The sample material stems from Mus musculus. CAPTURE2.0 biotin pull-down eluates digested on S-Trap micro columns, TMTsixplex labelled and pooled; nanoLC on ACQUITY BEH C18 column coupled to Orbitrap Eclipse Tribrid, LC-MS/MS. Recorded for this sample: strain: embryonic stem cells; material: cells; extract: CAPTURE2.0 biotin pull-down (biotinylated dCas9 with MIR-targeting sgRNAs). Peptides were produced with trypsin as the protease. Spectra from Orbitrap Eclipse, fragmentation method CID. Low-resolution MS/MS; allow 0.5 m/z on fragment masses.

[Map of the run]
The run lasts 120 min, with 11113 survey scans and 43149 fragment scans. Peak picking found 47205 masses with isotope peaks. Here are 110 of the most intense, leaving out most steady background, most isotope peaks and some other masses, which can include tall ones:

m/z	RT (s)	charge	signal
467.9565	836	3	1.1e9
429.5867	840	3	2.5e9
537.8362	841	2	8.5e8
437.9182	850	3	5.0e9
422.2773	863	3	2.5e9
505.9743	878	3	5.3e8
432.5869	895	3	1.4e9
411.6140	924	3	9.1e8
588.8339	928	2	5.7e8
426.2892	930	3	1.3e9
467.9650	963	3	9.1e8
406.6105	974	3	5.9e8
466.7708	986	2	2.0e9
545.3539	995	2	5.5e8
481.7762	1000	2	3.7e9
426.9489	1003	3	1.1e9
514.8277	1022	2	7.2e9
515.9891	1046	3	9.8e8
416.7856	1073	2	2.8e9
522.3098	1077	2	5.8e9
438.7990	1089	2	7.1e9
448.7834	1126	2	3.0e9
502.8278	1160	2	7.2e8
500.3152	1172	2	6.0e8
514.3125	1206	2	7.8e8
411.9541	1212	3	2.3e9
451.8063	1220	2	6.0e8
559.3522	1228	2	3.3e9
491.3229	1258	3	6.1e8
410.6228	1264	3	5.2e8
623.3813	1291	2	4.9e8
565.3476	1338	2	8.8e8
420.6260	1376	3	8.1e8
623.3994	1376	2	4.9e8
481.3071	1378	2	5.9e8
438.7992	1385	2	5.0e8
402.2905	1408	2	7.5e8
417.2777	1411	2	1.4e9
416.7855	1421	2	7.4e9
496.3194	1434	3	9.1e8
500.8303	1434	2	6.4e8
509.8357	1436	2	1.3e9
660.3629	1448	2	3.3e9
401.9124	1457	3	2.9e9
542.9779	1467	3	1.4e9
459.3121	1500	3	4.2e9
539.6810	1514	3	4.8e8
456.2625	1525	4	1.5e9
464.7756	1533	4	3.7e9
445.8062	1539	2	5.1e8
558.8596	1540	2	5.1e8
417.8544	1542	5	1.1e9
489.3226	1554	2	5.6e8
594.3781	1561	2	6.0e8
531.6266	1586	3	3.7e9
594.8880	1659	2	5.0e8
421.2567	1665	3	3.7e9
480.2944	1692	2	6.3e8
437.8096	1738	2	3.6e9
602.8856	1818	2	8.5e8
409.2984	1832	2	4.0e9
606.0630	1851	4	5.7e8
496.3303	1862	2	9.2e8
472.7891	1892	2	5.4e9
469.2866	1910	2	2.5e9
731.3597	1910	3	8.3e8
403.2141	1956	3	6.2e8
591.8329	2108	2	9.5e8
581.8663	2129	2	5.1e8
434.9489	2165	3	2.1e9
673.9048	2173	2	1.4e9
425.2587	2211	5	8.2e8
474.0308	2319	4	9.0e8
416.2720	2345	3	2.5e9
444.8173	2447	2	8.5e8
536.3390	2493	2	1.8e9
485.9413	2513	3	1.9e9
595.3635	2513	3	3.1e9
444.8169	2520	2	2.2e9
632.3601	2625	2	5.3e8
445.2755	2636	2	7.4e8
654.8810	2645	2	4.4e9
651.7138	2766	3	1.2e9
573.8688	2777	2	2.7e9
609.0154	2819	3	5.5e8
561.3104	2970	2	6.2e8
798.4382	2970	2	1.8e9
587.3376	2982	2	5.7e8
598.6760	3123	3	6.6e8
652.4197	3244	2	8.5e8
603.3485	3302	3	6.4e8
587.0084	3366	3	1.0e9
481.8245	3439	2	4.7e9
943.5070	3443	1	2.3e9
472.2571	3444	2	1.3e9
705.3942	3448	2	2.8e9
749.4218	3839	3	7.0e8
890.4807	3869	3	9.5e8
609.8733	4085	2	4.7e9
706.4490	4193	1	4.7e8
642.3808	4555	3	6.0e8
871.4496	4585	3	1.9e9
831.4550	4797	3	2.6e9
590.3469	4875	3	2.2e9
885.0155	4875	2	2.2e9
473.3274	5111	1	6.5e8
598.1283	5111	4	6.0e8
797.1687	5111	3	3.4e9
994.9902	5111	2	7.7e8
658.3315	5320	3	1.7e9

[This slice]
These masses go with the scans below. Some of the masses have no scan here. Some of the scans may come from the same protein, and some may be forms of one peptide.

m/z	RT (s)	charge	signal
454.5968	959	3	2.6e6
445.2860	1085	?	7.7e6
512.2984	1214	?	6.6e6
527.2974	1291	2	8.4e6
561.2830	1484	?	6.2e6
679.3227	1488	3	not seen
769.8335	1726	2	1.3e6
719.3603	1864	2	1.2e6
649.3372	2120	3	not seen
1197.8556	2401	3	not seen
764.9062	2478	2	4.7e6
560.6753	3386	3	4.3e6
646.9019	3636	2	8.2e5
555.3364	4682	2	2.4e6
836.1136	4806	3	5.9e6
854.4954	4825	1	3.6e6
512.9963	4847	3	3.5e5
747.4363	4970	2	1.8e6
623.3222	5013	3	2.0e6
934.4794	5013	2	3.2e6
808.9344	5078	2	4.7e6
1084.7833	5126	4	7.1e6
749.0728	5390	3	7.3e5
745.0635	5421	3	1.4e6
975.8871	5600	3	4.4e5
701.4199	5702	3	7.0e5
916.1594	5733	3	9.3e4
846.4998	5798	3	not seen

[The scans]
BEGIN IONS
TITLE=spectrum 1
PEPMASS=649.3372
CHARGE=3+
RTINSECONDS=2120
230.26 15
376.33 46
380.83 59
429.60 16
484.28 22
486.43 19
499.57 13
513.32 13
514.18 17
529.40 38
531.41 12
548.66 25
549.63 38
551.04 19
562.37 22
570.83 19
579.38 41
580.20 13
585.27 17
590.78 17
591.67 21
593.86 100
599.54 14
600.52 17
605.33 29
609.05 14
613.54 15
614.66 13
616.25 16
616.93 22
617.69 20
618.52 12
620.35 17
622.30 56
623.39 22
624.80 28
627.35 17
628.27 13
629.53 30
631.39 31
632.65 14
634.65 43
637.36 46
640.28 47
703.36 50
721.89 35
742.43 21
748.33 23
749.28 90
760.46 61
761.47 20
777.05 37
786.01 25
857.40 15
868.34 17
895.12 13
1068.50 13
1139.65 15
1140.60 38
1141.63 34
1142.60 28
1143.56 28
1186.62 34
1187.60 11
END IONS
Likeliest peptide: [+229.1629]-GGGQSSPQEEPTWK[+229.1629] - 90%
Source protein: Pre-mRNA-splicing factor CWC22 homolog (Cwc22, Q8C5N3)
Labelled peaks:
376.33 y1
380.83 y4^2
529.40 b9^2 or b4
562.37 y2
593.86 b10^2
613.54 y8-H2O^2
616.25 b5
622.30 y8^2
703.36 b6
760.46 y4
761.47 y4 iso1
777.05 b13-H2O^2
786.01 b13^2
1186.62 b10
1187.60 b10 iso1

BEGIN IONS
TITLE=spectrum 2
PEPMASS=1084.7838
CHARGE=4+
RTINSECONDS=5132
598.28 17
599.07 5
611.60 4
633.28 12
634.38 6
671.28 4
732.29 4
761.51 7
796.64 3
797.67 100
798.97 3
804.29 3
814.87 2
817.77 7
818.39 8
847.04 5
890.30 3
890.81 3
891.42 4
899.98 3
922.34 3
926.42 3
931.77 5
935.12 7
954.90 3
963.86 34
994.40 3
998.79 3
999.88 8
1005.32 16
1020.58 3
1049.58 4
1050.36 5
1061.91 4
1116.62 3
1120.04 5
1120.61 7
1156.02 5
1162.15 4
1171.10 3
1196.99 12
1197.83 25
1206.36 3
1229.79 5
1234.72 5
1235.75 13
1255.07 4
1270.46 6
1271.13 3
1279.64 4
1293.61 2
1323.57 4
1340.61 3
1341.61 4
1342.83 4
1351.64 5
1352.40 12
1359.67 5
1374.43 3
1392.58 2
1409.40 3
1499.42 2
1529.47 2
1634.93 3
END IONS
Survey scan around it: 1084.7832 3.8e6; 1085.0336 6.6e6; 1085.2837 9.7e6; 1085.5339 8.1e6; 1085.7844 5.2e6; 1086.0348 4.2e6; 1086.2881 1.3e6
Likeliest peptide: no peptide assigned

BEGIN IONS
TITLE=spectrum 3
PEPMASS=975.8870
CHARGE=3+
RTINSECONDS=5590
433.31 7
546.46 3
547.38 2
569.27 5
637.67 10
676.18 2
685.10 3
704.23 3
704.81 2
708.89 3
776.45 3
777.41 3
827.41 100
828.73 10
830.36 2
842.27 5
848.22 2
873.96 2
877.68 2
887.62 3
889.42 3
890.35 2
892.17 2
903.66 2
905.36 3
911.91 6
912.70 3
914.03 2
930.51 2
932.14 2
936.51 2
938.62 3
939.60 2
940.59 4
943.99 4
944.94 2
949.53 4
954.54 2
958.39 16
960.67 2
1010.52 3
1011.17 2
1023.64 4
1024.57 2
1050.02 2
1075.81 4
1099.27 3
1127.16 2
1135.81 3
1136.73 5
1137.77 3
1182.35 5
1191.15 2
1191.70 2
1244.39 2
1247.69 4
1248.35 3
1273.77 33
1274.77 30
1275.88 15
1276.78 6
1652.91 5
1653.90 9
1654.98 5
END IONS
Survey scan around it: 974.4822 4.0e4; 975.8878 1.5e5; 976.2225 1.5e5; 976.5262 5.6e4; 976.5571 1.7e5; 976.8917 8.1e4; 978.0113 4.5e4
Likeliest peptide: [+229.1629]-QLQDPLVIMTGNIPTWLTELGK[+229.1629] - 90%
Source protein: E3 ubiquitin-protein ligase TRIP12 (Trip12, G5E870)
Labelled peaks:
433.31 y2
546.46 y3
637.67 y9^2
776.45 y5
827.41 b13^2
1023.64 b7
1024.57 b7 iso1
1136.73 b8
1137.77 b8 iso1
1273.77 y9
1274.77 y9 iso1
1652.91 b13

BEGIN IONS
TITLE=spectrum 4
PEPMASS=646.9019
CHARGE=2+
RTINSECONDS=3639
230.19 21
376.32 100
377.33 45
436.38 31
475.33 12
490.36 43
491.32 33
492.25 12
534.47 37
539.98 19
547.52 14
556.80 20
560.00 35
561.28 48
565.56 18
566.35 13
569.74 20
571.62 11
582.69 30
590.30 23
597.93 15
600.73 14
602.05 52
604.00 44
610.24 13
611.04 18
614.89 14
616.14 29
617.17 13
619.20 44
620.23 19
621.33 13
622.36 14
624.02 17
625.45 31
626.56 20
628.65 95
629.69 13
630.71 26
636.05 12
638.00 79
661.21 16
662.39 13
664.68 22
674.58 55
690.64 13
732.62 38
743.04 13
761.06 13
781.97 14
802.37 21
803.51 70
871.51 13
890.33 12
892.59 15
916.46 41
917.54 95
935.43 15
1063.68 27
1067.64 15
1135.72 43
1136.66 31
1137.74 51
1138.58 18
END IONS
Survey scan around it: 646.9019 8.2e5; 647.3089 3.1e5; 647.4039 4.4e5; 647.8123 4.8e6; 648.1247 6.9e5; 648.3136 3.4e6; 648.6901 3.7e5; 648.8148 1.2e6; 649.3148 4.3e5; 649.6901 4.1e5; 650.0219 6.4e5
Likeliest peptide: [+229.1629]-FLALQDK[+229.1629] - 99%
Source protein: E3 SUMO-protein ligase NSE2 (Nsmce2, Q91VT1)
Labelled peaks:
376.32 y1
490.36 b2
561.28 b3
619.20 y3
620.23 y3 iso1
638.00 p-H2O^2
674.58 b4
732.62 y4
802.37 b5
803.51 y5
916.46 y6
917.54 b6

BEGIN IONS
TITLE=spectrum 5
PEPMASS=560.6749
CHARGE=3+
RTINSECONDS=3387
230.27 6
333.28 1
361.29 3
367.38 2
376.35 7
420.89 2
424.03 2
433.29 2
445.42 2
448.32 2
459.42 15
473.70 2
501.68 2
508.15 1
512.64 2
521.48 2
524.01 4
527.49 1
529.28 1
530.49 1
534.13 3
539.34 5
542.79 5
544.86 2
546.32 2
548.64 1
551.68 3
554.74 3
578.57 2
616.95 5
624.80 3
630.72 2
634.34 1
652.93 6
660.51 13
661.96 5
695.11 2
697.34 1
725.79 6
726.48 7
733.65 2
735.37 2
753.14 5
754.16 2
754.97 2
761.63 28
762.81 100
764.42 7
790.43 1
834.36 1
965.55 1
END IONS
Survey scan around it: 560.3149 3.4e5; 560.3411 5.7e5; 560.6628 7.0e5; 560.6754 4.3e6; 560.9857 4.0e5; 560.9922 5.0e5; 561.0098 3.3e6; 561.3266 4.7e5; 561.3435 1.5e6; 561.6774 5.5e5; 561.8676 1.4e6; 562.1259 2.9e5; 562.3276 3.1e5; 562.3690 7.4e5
Likeliest peptide: [+229.1629]-MSWEALK[+229.1629]K[+229.1629] - 99%
Source protein: Pre-mRNA-splicing factor CWC22 homolog (Cwc22, Q8C5N3)
Labelled peaks:
361.29 b1
376.35 y1
424.03 y3^2
448.32 b2
459.42 y4^2
524.01 y5^2
616.95 y6^2
652.93 b7^2
660.51 y7^2

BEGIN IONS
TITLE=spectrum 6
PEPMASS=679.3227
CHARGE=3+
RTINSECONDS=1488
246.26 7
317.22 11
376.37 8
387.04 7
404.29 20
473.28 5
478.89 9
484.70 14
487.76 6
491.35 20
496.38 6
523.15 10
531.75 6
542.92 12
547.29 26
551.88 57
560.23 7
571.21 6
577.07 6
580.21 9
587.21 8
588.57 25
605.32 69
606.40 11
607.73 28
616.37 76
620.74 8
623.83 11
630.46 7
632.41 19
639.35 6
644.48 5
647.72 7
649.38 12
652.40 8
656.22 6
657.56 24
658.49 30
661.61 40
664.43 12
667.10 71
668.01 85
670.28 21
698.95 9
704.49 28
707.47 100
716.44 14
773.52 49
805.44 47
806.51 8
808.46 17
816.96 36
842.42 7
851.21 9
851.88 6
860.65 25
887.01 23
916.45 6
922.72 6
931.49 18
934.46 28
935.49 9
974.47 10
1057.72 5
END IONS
Likeliest peptide: [+229.1629]-MADPESNQETVNSSAAR - 99%
Source protein: E3 ubiquitin-protein ligase TRIP12 (Trip12, G5E870)
Labelled peaks:
317.22 y3
404.29 y4
473.28 y5-H2O
491.35 y5
531.75 y10^2
542.92 b8-H2O^2
547.29 b3
551.88 b8^2
605.32 y6
606.40 y6 iso1
616.37 b9^2
632.41 y12^2
644.48 b4
667.10 b10^2
704.49 y7
707.47 b11-H2O^2
716.44 b11^2
773.52 b12^2 or b5
805.44 y8
806.51 y8 iso1
816.96 b13^2
842.42 b6-H2O
860.65 b14^2
887.01 b15-H2O^2
916.45 y9-H2O
931.49 b16^2
934.46 y9
935.49 y9 iso1
974.47 b7

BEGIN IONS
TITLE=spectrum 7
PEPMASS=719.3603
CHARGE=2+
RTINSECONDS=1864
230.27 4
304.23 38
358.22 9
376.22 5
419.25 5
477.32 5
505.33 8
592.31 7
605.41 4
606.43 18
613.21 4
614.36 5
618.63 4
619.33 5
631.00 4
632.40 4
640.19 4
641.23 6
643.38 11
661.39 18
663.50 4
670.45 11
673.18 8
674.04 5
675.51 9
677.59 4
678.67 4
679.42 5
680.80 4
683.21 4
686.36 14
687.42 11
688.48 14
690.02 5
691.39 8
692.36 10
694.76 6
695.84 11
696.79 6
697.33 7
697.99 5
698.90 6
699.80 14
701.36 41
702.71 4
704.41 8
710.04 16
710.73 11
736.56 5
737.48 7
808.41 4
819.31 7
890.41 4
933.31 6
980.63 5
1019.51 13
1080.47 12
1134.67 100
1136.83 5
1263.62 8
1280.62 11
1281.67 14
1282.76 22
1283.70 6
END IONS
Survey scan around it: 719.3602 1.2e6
Likeliest peptide: [+229.1629]-QFSVQAEDER - 99%
Source protein: E3 ubiquitin-protein ligase TRIP12 (Trip12, G5E870)
Labelled peaks:
304.23 y2
358.22 b1
419.25 y3
477.32 a2
505.33 b2
592.31 b3
619.33 y5
663.50 a4
691.39 b4
819.31 b5
890.41 b6
1019.51 b7
1080.47 y9
1134.67 b8
1263.62 b9

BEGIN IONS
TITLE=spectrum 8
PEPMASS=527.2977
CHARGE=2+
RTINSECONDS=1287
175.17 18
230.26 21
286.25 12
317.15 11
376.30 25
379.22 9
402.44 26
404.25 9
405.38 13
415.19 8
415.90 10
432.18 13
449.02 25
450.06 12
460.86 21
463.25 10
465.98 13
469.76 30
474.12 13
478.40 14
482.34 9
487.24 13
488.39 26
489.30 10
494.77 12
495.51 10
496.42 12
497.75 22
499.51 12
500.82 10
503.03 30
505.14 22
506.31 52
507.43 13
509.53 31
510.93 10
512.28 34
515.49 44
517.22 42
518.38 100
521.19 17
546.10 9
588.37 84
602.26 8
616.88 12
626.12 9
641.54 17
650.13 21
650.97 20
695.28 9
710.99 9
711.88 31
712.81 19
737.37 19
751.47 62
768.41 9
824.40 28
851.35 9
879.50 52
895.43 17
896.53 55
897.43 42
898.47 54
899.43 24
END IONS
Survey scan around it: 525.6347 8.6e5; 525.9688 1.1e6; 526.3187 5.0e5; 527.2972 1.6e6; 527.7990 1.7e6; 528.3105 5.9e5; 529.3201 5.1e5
Likeliest peptide: [+229.1629]-SSLAYQR - 98%
Source protein: Pre-mRNA-splicing factor CWC22 homolog (Cwc22, Q8C5N3)
Labelled peaks:
175.17 y1
317.15 b1
376.30 a2
404.25 b2
517.22 b3
518.38 p-H2O^2
588.37 b4
737.37 y6
751.47 b5
879.50 b6

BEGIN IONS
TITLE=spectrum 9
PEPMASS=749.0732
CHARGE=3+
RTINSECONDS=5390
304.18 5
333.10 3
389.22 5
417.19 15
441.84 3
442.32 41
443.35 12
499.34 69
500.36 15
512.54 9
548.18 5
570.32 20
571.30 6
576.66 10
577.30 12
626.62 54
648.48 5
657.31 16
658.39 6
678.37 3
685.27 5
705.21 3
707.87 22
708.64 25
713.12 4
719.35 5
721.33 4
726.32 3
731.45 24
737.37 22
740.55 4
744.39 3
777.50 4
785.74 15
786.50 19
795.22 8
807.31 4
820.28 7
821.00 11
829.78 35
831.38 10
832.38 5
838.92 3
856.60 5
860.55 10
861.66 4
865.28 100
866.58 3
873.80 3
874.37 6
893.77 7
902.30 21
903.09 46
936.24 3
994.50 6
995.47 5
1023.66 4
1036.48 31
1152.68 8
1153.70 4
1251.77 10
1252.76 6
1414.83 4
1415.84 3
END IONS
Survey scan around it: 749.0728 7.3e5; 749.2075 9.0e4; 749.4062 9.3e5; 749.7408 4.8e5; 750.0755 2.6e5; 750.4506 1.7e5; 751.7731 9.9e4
Likeliest peptide: [+229.1629]-TLFGVLYEVYSSSAGPAVR - 99%
Source protein: E3 ubiquitin-protein ligase TRIP12 (Trip12, G5E870)
Labelled peaks:
442.32 y4
443.35 y4 iso1
499.34 y5
500.36 y5 iso1
512.54 b7^2
570.32 y6
571.30 y6 iso1
626.62 b9^2
648.48 b4
657.31 y7
658.39 y7 iso1
707.87 b10^2
726.32 y8-H2O
744.39 y8
829.78 b13-H2O^2
831.38 y9
832.38 y9 iso1
860.55 b6
861.66 b6 iso1
865.28 b14-H2O^2
902.30 b15^2
994.50 y10
995.47 y10 iso1
1023.66 b7
1036.48 b18^2
1152.68 b8
1153.70 b8 iso1
1251.77 b9
1252.76 b9 iso1
1414.83 b10
1415.84 b10 iso1

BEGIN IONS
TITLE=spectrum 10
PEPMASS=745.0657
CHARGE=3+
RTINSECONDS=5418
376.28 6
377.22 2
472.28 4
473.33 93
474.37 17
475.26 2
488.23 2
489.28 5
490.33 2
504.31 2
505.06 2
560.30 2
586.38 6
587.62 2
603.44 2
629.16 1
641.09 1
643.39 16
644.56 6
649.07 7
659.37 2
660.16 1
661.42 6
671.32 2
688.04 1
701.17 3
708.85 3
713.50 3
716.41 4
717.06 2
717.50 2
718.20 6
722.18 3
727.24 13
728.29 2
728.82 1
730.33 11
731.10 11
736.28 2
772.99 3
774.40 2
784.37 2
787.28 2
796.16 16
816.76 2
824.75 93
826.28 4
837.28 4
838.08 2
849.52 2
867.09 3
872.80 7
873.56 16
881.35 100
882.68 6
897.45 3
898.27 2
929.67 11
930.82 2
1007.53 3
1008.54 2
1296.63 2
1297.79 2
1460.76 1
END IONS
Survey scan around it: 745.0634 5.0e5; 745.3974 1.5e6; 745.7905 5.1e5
Likeliest peptide: [+229.1629]-IFFQELC[+57.0215]EYMGLPK[+229.1629] - 99%
Source protein: Pre-mRNA-splicing factor CWC22 homolog (Cwc22, Q8C5N3)
Labelled peaks:
376.28 y1
377.22 y1 iso1
472.28 b2-H2O
473.33 y2
474.37 y2 iso1
586.38 y3
643.39 y4
644.56 y4 iso1
649.07 b8^2
661.42 y9-H2O^2
730.33 b9^2
774.40 y5
796.16 b10^2
824.75 b11^2
881.35 b12^2
929.67 b13^2
1007.53 b6
1008.54 b6 iso1
1296.63 b8
1297.79 b8 iso1

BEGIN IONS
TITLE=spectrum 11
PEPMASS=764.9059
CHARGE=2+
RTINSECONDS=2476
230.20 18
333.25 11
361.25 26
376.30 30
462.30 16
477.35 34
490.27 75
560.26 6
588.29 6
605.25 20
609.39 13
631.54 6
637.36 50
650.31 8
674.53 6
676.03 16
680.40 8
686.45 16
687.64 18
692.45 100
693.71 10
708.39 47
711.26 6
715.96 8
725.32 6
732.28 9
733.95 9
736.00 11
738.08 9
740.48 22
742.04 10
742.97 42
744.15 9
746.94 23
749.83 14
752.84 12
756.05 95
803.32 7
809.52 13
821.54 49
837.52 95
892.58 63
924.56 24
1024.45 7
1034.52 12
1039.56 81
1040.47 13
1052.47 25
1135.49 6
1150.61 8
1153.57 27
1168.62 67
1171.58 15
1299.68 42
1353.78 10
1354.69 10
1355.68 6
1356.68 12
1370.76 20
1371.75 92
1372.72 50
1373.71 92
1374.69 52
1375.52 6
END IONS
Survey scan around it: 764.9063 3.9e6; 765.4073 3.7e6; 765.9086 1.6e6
Likeliest peptide: [+229.1629]-MEFAESQTK[+229.1629] - 99%
Source protein: Pre-mRNA-splicing factor CWC22 homolog (Cwc22, Q8C5N3)
Labelled peaks:
333.25 a1
361.25 b1
376.30 y1
462.30 a2
477.35 y2
490.27 b2
588.29 y3-NH3
609.39 a3
637.36 b3
674.53 y4-H2O
680.40 a4
692.45 y4
708.39 b4
756.05 p-H2O^2
821.54 y5
837.52 b5
892.58 y6
924.56 b6
1024.45 a7
1034.52 b7-H2O
1039.56 y7
1040.47 y7 iso1
1052.47 b7
1135.49 b8-H2O
1150.61 y8-H2O
1153.57 b8
1168.62 y8

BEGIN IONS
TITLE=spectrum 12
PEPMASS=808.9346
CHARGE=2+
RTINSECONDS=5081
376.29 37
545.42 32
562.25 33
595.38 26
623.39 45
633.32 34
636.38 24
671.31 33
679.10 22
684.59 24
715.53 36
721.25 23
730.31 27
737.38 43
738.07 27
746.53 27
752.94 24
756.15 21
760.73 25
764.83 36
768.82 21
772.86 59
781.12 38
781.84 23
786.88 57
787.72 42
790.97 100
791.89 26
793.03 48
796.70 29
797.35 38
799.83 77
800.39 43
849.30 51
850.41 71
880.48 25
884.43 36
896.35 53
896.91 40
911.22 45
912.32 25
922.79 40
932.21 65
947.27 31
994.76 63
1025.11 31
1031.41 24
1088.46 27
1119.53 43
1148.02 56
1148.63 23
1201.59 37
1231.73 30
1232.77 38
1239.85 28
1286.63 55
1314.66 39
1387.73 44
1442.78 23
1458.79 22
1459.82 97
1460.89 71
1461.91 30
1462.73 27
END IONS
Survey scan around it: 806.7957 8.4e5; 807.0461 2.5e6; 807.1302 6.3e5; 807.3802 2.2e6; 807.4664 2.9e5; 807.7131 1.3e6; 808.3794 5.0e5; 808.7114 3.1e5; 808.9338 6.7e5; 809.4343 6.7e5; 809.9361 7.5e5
Likeliest peptide: [+229.1629]-TYENFFGLLAGR - 99%
Source protein: a variant or close relative of Pre-mRNA-splicing factor CWC22 homolog (Cwc22, Q8C5N3)
Labelled peaks:
562.25 y10^2
595.38 a3
623.39 b3
737.38 b4
799.83 p-H2O^2
880.48 y8
884.43 b5
994.76 y9
1031.41 b6
1088.46 b7
1201.59 b8
1286.63 y11
1314.66 b9
1442.78 b11

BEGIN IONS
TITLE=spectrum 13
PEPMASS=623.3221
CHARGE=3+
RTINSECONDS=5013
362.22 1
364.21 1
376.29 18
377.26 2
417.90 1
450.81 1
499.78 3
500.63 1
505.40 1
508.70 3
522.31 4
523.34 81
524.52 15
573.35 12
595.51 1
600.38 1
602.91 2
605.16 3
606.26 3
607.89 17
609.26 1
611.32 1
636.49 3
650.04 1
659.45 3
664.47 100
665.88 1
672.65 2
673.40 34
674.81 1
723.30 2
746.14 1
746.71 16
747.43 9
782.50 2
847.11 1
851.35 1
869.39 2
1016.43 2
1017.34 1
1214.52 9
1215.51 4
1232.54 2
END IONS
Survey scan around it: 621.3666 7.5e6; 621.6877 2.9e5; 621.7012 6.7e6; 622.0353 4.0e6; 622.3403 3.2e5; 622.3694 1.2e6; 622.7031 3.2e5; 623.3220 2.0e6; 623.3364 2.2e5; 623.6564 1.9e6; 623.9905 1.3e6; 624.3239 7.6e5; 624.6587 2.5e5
Likeliest peptide: [+229.1629]-EYMESFESIFK[+229.1629] - 99%
Source protein: Pre-mRNA-splicing factor CWC22 homolog (Cwc22, Q8C5N3)
Labelled peaks:
376.29 y1
377.26 y1 iso1
499.78 b6-H2O^2
508.70 b6^2
522.31 b2
523.34 y2
524.52 y2 iso1
573.35 b7^2
607.89 b8-H2O^2
636.49 y3
664.47 b9-H2O^2
673.40 b9^2
746.71 b10^2 or y10-H2O^2
869.39 b5
1016.43 b6
1017.34 b6 iso1
1214.52 b8-H2O
1232.54 b8

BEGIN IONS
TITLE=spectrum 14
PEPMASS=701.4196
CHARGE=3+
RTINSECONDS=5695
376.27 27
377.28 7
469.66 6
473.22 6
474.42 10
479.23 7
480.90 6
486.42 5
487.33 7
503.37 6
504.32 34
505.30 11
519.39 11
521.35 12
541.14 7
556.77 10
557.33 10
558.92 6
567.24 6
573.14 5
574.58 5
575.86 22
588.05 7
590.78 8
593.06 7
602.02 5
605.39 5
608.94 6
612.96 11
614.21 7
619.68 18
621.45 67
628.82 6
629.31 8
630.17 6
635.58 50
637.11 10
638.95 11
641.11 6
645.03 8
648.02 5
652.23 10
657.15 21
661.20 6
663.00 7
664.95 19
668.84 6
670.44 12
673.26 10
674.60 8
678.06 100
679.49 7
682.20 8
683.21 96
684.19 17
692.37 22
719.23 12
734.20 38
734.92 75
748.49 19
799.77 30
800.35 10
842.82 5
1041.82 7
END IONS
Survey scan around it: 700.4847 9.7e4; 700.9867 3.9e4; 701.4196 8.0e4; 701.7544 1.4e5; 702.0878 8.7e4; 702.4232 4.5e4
Likeliest peptide: [+229.1629]-IVVGALQMAEILMQK[+229.1629] - 90%
Source protein: E3 ubiquitin-protein ligase TRIP12 (Trip12, G5E870)
Labelled peaks:
376.27 y1
377.28 y1 iso1
486.42 y2-H2O
504.32 y2
505.30 y2 iso1
521.35 b8^2
557.33 b9^2
621.45 b10^2
635.58 y3
678.06 b11^2
734.92 b12^2
748.49 y4
800.35 b13^2
1041.82 b8

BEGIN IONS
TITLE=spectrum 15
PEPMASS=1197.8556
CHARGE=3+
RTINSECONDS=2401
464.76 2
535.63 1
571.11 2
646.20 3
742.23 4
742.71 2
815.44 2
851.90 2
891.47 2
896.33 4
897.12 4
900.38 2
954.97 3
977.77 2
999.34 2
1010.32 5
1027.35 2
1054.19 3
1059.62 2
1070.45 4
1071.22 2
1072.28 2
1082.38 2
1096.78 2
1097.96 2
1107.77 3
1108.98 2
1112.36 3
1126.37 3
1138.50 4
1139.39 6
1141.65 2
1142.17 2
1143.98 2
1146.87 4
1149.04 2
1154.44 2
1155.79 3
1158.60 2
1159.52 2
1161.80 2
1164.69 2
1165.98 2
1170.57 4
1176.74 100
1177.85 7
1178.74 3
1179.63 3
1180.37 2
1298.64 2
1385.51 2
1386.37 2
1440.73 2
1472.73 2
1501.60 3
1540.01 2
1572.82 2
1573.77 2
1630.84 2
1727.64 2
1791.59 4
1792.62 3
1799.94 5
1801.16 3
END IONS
Likeliest peptide: [+229.1629]-TDEAPQGAAASSSVAGAVGM[+15.9949]TTSGESESDDSEMGR isolated at M+1 - 90%
Source protein: E3 ubiquitin-protein ligase TRIP12 (Trip12, G5E870)
Labelled peaks:
646.20 b4
891.47 b18-H2O^2
999.34 b8
1070.45 b9
1112.36 y10
1141.65 b10
1501.60 b14
1572.82 b15
1791.59 y17
1792.62 y17 iso1
1799.94 b18

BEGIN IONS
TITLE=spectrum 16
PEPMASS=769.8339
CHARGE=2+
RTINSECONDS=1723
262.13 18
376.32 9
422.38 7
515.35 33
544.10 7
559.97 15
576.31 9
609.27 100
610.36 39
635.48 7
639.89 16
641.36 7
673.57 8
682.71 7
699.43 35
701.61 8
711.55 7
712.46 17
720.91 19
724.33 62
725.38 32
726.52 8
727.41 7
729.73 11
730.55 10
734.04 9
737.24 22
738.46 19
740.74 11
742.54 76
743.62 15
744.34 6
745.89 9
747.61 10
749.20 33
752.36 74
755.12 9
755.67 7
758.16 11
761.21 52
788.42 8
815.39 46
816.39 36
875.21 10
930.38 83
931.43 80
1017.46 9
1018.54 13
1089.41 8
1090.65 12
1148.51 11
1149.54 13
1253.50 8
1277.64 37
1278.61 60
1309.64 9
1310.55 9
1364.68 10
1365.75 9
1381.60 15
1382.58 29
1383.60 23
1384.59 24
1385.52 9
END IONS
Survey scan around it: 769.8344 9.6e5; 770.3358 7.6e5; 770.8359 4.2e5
Likeliest peptide: [+229.1629]-GYSYDDSMESR - 99%
Source protein: Pre-mRNA-splicing factor CWC22 homolog (Cwc22, Q8C5N3)
Labelled peaks:
262.13 y2
422.38 a2
609.27 y5
610.36 y5 iso1
724.33 y6
725.38 y6 iso1
761.21 p-H2O^2
815.39 b5
930.38 b6
1017.46 b7
1089.41 y9
1148.51 b8
1277.64 b9
1364.68 b10
1365.75 b10 iso1

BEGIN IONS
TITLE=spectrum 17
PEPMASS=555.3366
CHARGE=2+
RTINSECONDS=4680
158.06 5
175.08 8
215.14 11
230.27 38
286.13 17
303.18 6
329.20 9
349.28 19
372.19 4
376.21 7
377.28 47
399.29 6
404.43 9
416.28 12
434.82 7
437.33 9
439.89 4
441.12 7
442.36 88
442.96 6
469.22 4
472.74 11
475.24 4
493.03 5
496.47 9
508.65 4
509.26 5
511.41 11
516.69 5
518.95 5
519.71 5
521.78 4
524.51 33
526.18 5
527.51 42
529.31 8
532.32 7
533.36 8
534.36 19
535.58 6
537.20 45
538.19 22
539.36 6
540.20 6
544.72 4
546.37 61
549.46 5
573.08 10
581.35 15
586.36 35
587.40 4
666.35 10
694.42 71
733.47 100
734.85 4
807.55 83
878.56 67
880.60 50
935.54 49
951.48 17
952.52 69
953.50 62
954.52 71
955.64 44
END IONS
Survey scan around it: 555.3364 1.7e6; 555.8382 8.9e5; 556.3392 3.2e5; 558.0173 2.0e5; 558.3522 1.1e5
Compared with scan 12, the neutral mass is about 507.20 Da lighter. Shifted by that mass: that scan's b5 to 377.28 (b1 here), b7 to 581.35 (b3 here), b8 to 694.42 (b4 here), b9 to 807.55 (b5 here), b11 to 935.54 (b7 here).
Likeliest peptide: [+229.1629]-FFGLLAGR - 99%
Source protein: Pre-mRNA-splicing factor CWC22 homolog (Cwc22, Q8C5N3)
Labelled peaks:
158.06 y1-NH3
175.08 y1
215.14 y2-NH3
286.13 y3-NH3
303.18 y3
349.28 a1
377.28 b1
399.29 y4-NH3
416.28 y4
496.47 a2
511.41 y5-H2O
529.31 y5
546.37 p-H2O^2
581.35 b3
586.36 y6
587.40 y6 iso1
694.42 b4
733.47 y7
807.55 b5
878.56 b6
935.54 b7

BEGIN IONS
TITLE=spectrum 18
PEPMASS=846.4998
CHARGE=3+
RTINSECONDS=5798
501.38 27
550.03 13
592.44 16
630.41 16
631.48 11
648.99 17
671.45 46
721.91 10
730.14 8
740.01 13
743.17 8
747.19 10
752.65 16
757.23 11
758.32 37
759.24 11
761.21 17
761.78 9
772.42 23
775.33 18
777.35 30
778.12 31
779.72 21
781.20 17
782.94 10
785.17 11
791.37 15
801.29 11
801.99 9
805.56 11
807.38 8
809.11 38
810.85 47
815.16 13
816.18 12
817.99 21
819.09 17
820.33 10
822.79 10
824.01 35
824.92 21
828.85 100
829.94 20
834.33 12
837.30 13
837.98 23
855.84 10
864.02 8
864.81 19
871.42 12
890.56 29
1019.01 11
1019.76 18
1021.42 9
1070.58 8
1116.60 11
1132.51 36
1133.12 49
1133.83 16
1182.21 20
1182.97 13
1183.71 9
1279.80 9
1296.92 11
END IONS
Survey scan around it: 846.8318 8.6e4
Likeliest peptide: [+229.1629]-VNISNISIIIQELLQENIVR - 90%
Source protein: Pre-mRNA-splicing factor CWC22 homolog (Cwc22, Q8C5N3)
Labelled peaks:
501.38 y4
630.41 y5
648.99 b10^2
758.32 y6
759.24 y6 iso1
791.37 y13^2
834.33 b13^2 or y14^2
871.42 y7
890.56 b14^2
1019.01 b16^2
1070.58 b8
1133.12 b18^2
1182.21 b19^2
1183.71 b9
1296.92 b10

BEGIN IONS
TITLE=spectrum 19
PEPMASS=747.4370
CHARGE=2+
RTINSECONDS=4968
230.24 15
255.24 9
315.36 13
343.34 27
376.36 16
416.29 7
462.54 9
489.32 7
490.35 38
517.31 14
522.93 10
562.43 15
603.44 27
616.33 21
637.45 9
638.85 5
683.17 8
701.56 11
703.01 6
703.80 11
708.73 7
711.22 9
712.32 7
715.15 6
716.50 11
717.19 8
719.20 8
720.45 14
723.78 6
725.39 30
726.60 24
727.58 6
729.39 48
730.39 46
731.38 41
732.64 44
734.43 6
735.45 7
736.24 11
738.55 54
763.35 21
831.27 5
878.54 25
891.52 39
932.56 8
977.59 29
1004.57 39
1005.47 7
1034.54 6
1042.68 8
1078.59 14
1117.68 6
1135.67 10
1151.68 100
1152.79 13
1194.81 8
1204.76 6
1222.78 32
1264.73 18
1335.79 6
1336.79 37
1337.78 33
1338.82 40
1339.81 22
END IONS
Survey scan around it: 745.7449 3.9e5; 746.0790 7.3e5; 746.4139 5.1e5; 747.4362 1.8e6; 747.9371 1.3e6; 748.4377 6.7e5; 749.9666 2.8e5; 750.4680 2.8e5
Likeliest peptide: [+229.1629]-LFLQFVTGSPR - 99%
Source protein: E3 ubiquitin-protein ligase TRIP12 (Trip12, G5E870)
Labelled peaks:
255.24 y2-NH3
315.36 a1
343.34 b1
416.29 y4
490.35 b2
517.31 y5
603.44 b3
616.33 y6
738.55 p-H2O^2
763.35 y7
878.54 b5
891.52 y8
977.59 b6
1004.57 y9
1005.47 y9 iso1
1078.59 b7
1117.68 b8-H2O
1135.67 b8
1151.68 y10
1152.79 y10 iso1
1204.76 b9-H2O
1222.78 b9

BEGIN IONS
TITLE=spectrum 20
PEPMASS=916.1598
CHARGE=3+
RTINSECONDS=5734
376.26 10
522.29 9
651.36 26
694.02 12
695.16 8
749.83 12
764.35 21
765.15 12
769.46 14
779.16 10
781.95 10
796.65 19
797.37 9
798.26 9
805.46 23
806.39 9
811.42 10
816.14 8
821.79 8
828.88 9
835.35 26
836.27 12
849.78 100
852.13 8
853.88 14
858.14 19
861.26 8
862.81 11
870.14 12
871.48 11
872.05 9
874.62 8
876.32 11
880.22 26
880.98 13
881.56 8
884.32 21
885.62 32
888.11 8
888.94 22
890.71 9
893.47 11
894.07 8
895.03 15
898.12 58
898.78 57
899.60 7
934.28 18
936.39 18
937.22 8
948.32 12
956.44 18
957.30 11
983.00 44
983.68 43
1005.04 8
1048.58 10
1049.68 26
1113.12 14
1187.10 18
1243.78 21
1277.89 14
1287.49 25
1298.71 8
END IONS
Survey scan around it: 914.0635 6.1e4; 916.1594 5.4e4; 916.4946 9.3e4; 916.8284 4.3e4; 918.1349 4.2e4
Likeliest peptide: [+229.1629]-LQVIQC[+57.0215]IDVAEQALTALEM[+15.9949]LSR - 90%
Source protein: E3 ubiquitin-protein ligase TRIP12 (Trip12, G5E870)
Labelled peaks:
522.29 y4
651.36 y5
749.83 b11^2
764.35 y6
765.15 y6 iso1
811.42 b5
835.35 y7
836.27 y7 iso1
849.78 b13^2
888.94 y16^2
936.39 y8
937.22 y8 iso1
956.44 b15^2
983.00 b16-H2O^2
1048.58 b17^2
1113.12 b18^2
1187.10 b19^2
1298.71 b9

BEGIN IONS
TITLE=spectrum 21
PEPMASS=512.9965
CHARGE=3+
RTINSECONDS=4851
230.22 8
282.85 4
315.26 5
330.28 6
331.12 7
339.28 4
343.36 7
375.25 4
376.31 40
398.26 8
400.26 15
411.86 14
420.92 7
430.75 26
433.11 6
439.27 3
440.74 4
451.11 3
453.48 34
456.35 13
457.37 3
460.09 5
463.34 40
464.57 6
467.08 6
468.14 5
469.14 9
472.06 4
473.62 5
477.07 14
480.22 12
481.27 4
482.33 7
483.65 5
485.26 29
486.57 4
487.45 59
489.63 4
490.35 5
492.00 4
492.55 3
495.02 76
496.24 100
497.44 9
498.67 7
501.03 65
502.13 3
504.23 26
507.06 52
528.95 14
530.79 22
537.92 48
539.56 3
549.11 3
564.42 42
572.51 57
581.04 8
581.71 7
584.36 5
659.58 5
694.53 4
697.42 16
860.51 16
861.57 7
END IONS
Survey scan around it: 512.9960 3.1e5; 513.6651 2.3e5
Likeliest peptide: [+229.1629]-QLLLYLTSK[+229.1629] - 99%
Source protein: E3 ubiquitin-protein ligase TRIP12 (Trip12, G5E870)
Labelled peaks:
339.28 y4^2
376.31 y1
411.86 y5-H2O^2
420.92 y5^2
430.75 b5^2
463.34 y2
487.45 b6^2
507.06 p-H2O^3
528.95 b7-H2O^2
537.92 b7^2
564.42 y3
572.51 b8-H2O^2
584.36 b3
697.42 b4
860.51 b5
861.57 b5 iso1

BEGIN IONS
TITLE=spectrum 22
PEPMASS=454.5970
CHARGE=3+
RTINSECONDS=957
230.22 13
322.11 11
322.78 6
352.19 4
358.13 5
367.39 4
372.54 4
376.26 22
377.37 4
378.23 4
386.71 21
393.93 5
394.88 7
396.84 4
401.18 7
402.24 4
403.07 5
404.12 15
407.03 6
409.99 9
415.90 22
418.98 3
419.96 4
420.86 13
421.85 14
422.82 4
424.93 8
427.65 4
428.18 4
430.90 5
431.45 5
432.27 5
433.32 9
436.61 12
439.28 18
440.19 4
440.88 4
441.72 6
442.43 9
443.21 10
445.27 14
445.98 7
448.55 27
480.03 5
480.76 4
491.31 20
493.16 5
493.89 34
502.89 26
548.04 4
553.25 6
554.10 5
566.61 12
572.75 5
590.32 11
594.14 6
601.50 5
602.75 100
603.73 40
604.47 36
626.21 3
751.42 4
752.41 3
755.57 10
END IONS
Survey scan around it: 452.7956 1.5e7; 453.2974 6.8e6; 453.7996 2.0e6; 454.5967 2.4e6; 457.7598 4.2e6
Likeliest peptide: [+229.1629]-ARGEEVDK[+229.1629] - 95%
Source protein: Pre-mRNA-splicing factor CWC22 homolog (Cwc22, Q8C5N3)
Labelled peaks:
322.11 b4^2
376.26 y1
377.37 y1 iso1
386.71 b5^2
415.90 y5-H2O^2
424.93 y5^2
436.61 b6^2
439.28 b2-H2O
491.31 y2
493.89 b7^2
590.32 y3

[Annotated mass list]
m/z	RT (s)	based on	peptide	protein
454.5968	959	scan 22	[+229.1629]-ARGEEVDK[+229.1629]	Cwc22
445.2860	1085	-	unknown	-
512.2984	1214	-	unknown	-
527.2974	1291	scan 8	[+229.1629]-SSLAYQR	Cwc22
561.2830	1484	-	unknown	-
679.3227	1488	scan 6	[+229.1629]-MADPESNQETVNSSAAR	Trip12
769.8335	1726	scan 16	[+229.1629]-GYSYDDSMESR	Cwc22
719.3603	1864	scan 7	[+229.1629]-QFSVQAEDER	Trip12
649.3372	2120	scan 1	[+229.1629]-GGGQSSPQEEPTWK[+229.1629]	Cwc22
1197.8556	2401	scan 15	[+229.1629]-TDEAPQGAAASSSVAGAVGM[+15.9949]TTSGESESDDSEMGR isolated at M+1	Trip12
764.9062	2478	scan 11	[+229.1629]-MEFAESQTK[+229.1629]	Cwc22
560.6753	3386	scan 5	[+229.1629]-MSWEALK[+229.1629]K[+229.1629]	Cwc22
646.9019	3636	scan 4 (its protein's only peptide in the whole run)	[+229.1629]-FLALQDK[+229.1629]	Nsmce2 (rests on one peptide)
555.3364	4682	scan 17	[+229.1629]-FFGLLAGR	Cwc22
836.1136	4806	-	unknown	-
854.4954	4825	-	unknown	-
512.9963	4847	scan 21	[+229.1629]-QLLLYLTSK[+229.1629]	Trip12
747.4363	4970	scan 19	[+229.1629]-LFLQFVTGSPR	Trip12
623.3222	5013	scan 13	[+229.1629]-EYMESFESIFK[+229.1629]	Cwc22
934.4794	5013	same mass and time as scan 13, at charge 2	[+229.1629]-EYMESFESIFK[+229.1629]	Cwc22
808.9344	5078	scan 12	[+229.1629]-TYENFFGLLAGR	a variant or close relative of Cwc22
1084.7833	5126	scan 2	unknown	-
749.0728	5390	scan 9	[+229.1629]-TLFGVLYEVYSSSAGPAVR	Trip12
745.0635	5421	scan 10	[+229.1629]-IFFQELC[+57.0215]EYMGLPK[+229.1629]	Cwc22
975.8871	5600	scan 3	[+229.1629]-QLQDPLVIMTGNIPTWLTELGK[+229.1629]	Trip12
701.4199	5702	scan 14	[+229.1629]-IVVGALQMAEILMQK[+229.1629]	Trip12
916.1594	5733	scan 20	[+229.1629]-LQVIQC[+57.0215]IDVAEQALTALEM[+15.9949]LSR	Trip12
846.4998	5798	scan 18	[+229.1629]-VNISNISIIIQELLQENIVR	Cwc22

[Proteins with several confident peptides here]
- Scans 1, 5, 8, 10, 11, 12, 13, 16, 17, 18 and 22: 11 peptides of Pre-mRNA-splicing factor CWC22 homolog (Cwc22, Q8C5N3) or of its close relatives.
- Scans 3, 6, 7, 9, 14, 15, 19, 20 and 21: 9 peptides of E3 ubiquitin-protein ligase TRIP12 (Trip12, G5E870). These scans cover residues 356-407, 536-557, 870-888, 931-945, 1199-1207, 1398-1407, 1548-1569 and 1946-1956 of its 2025 residues.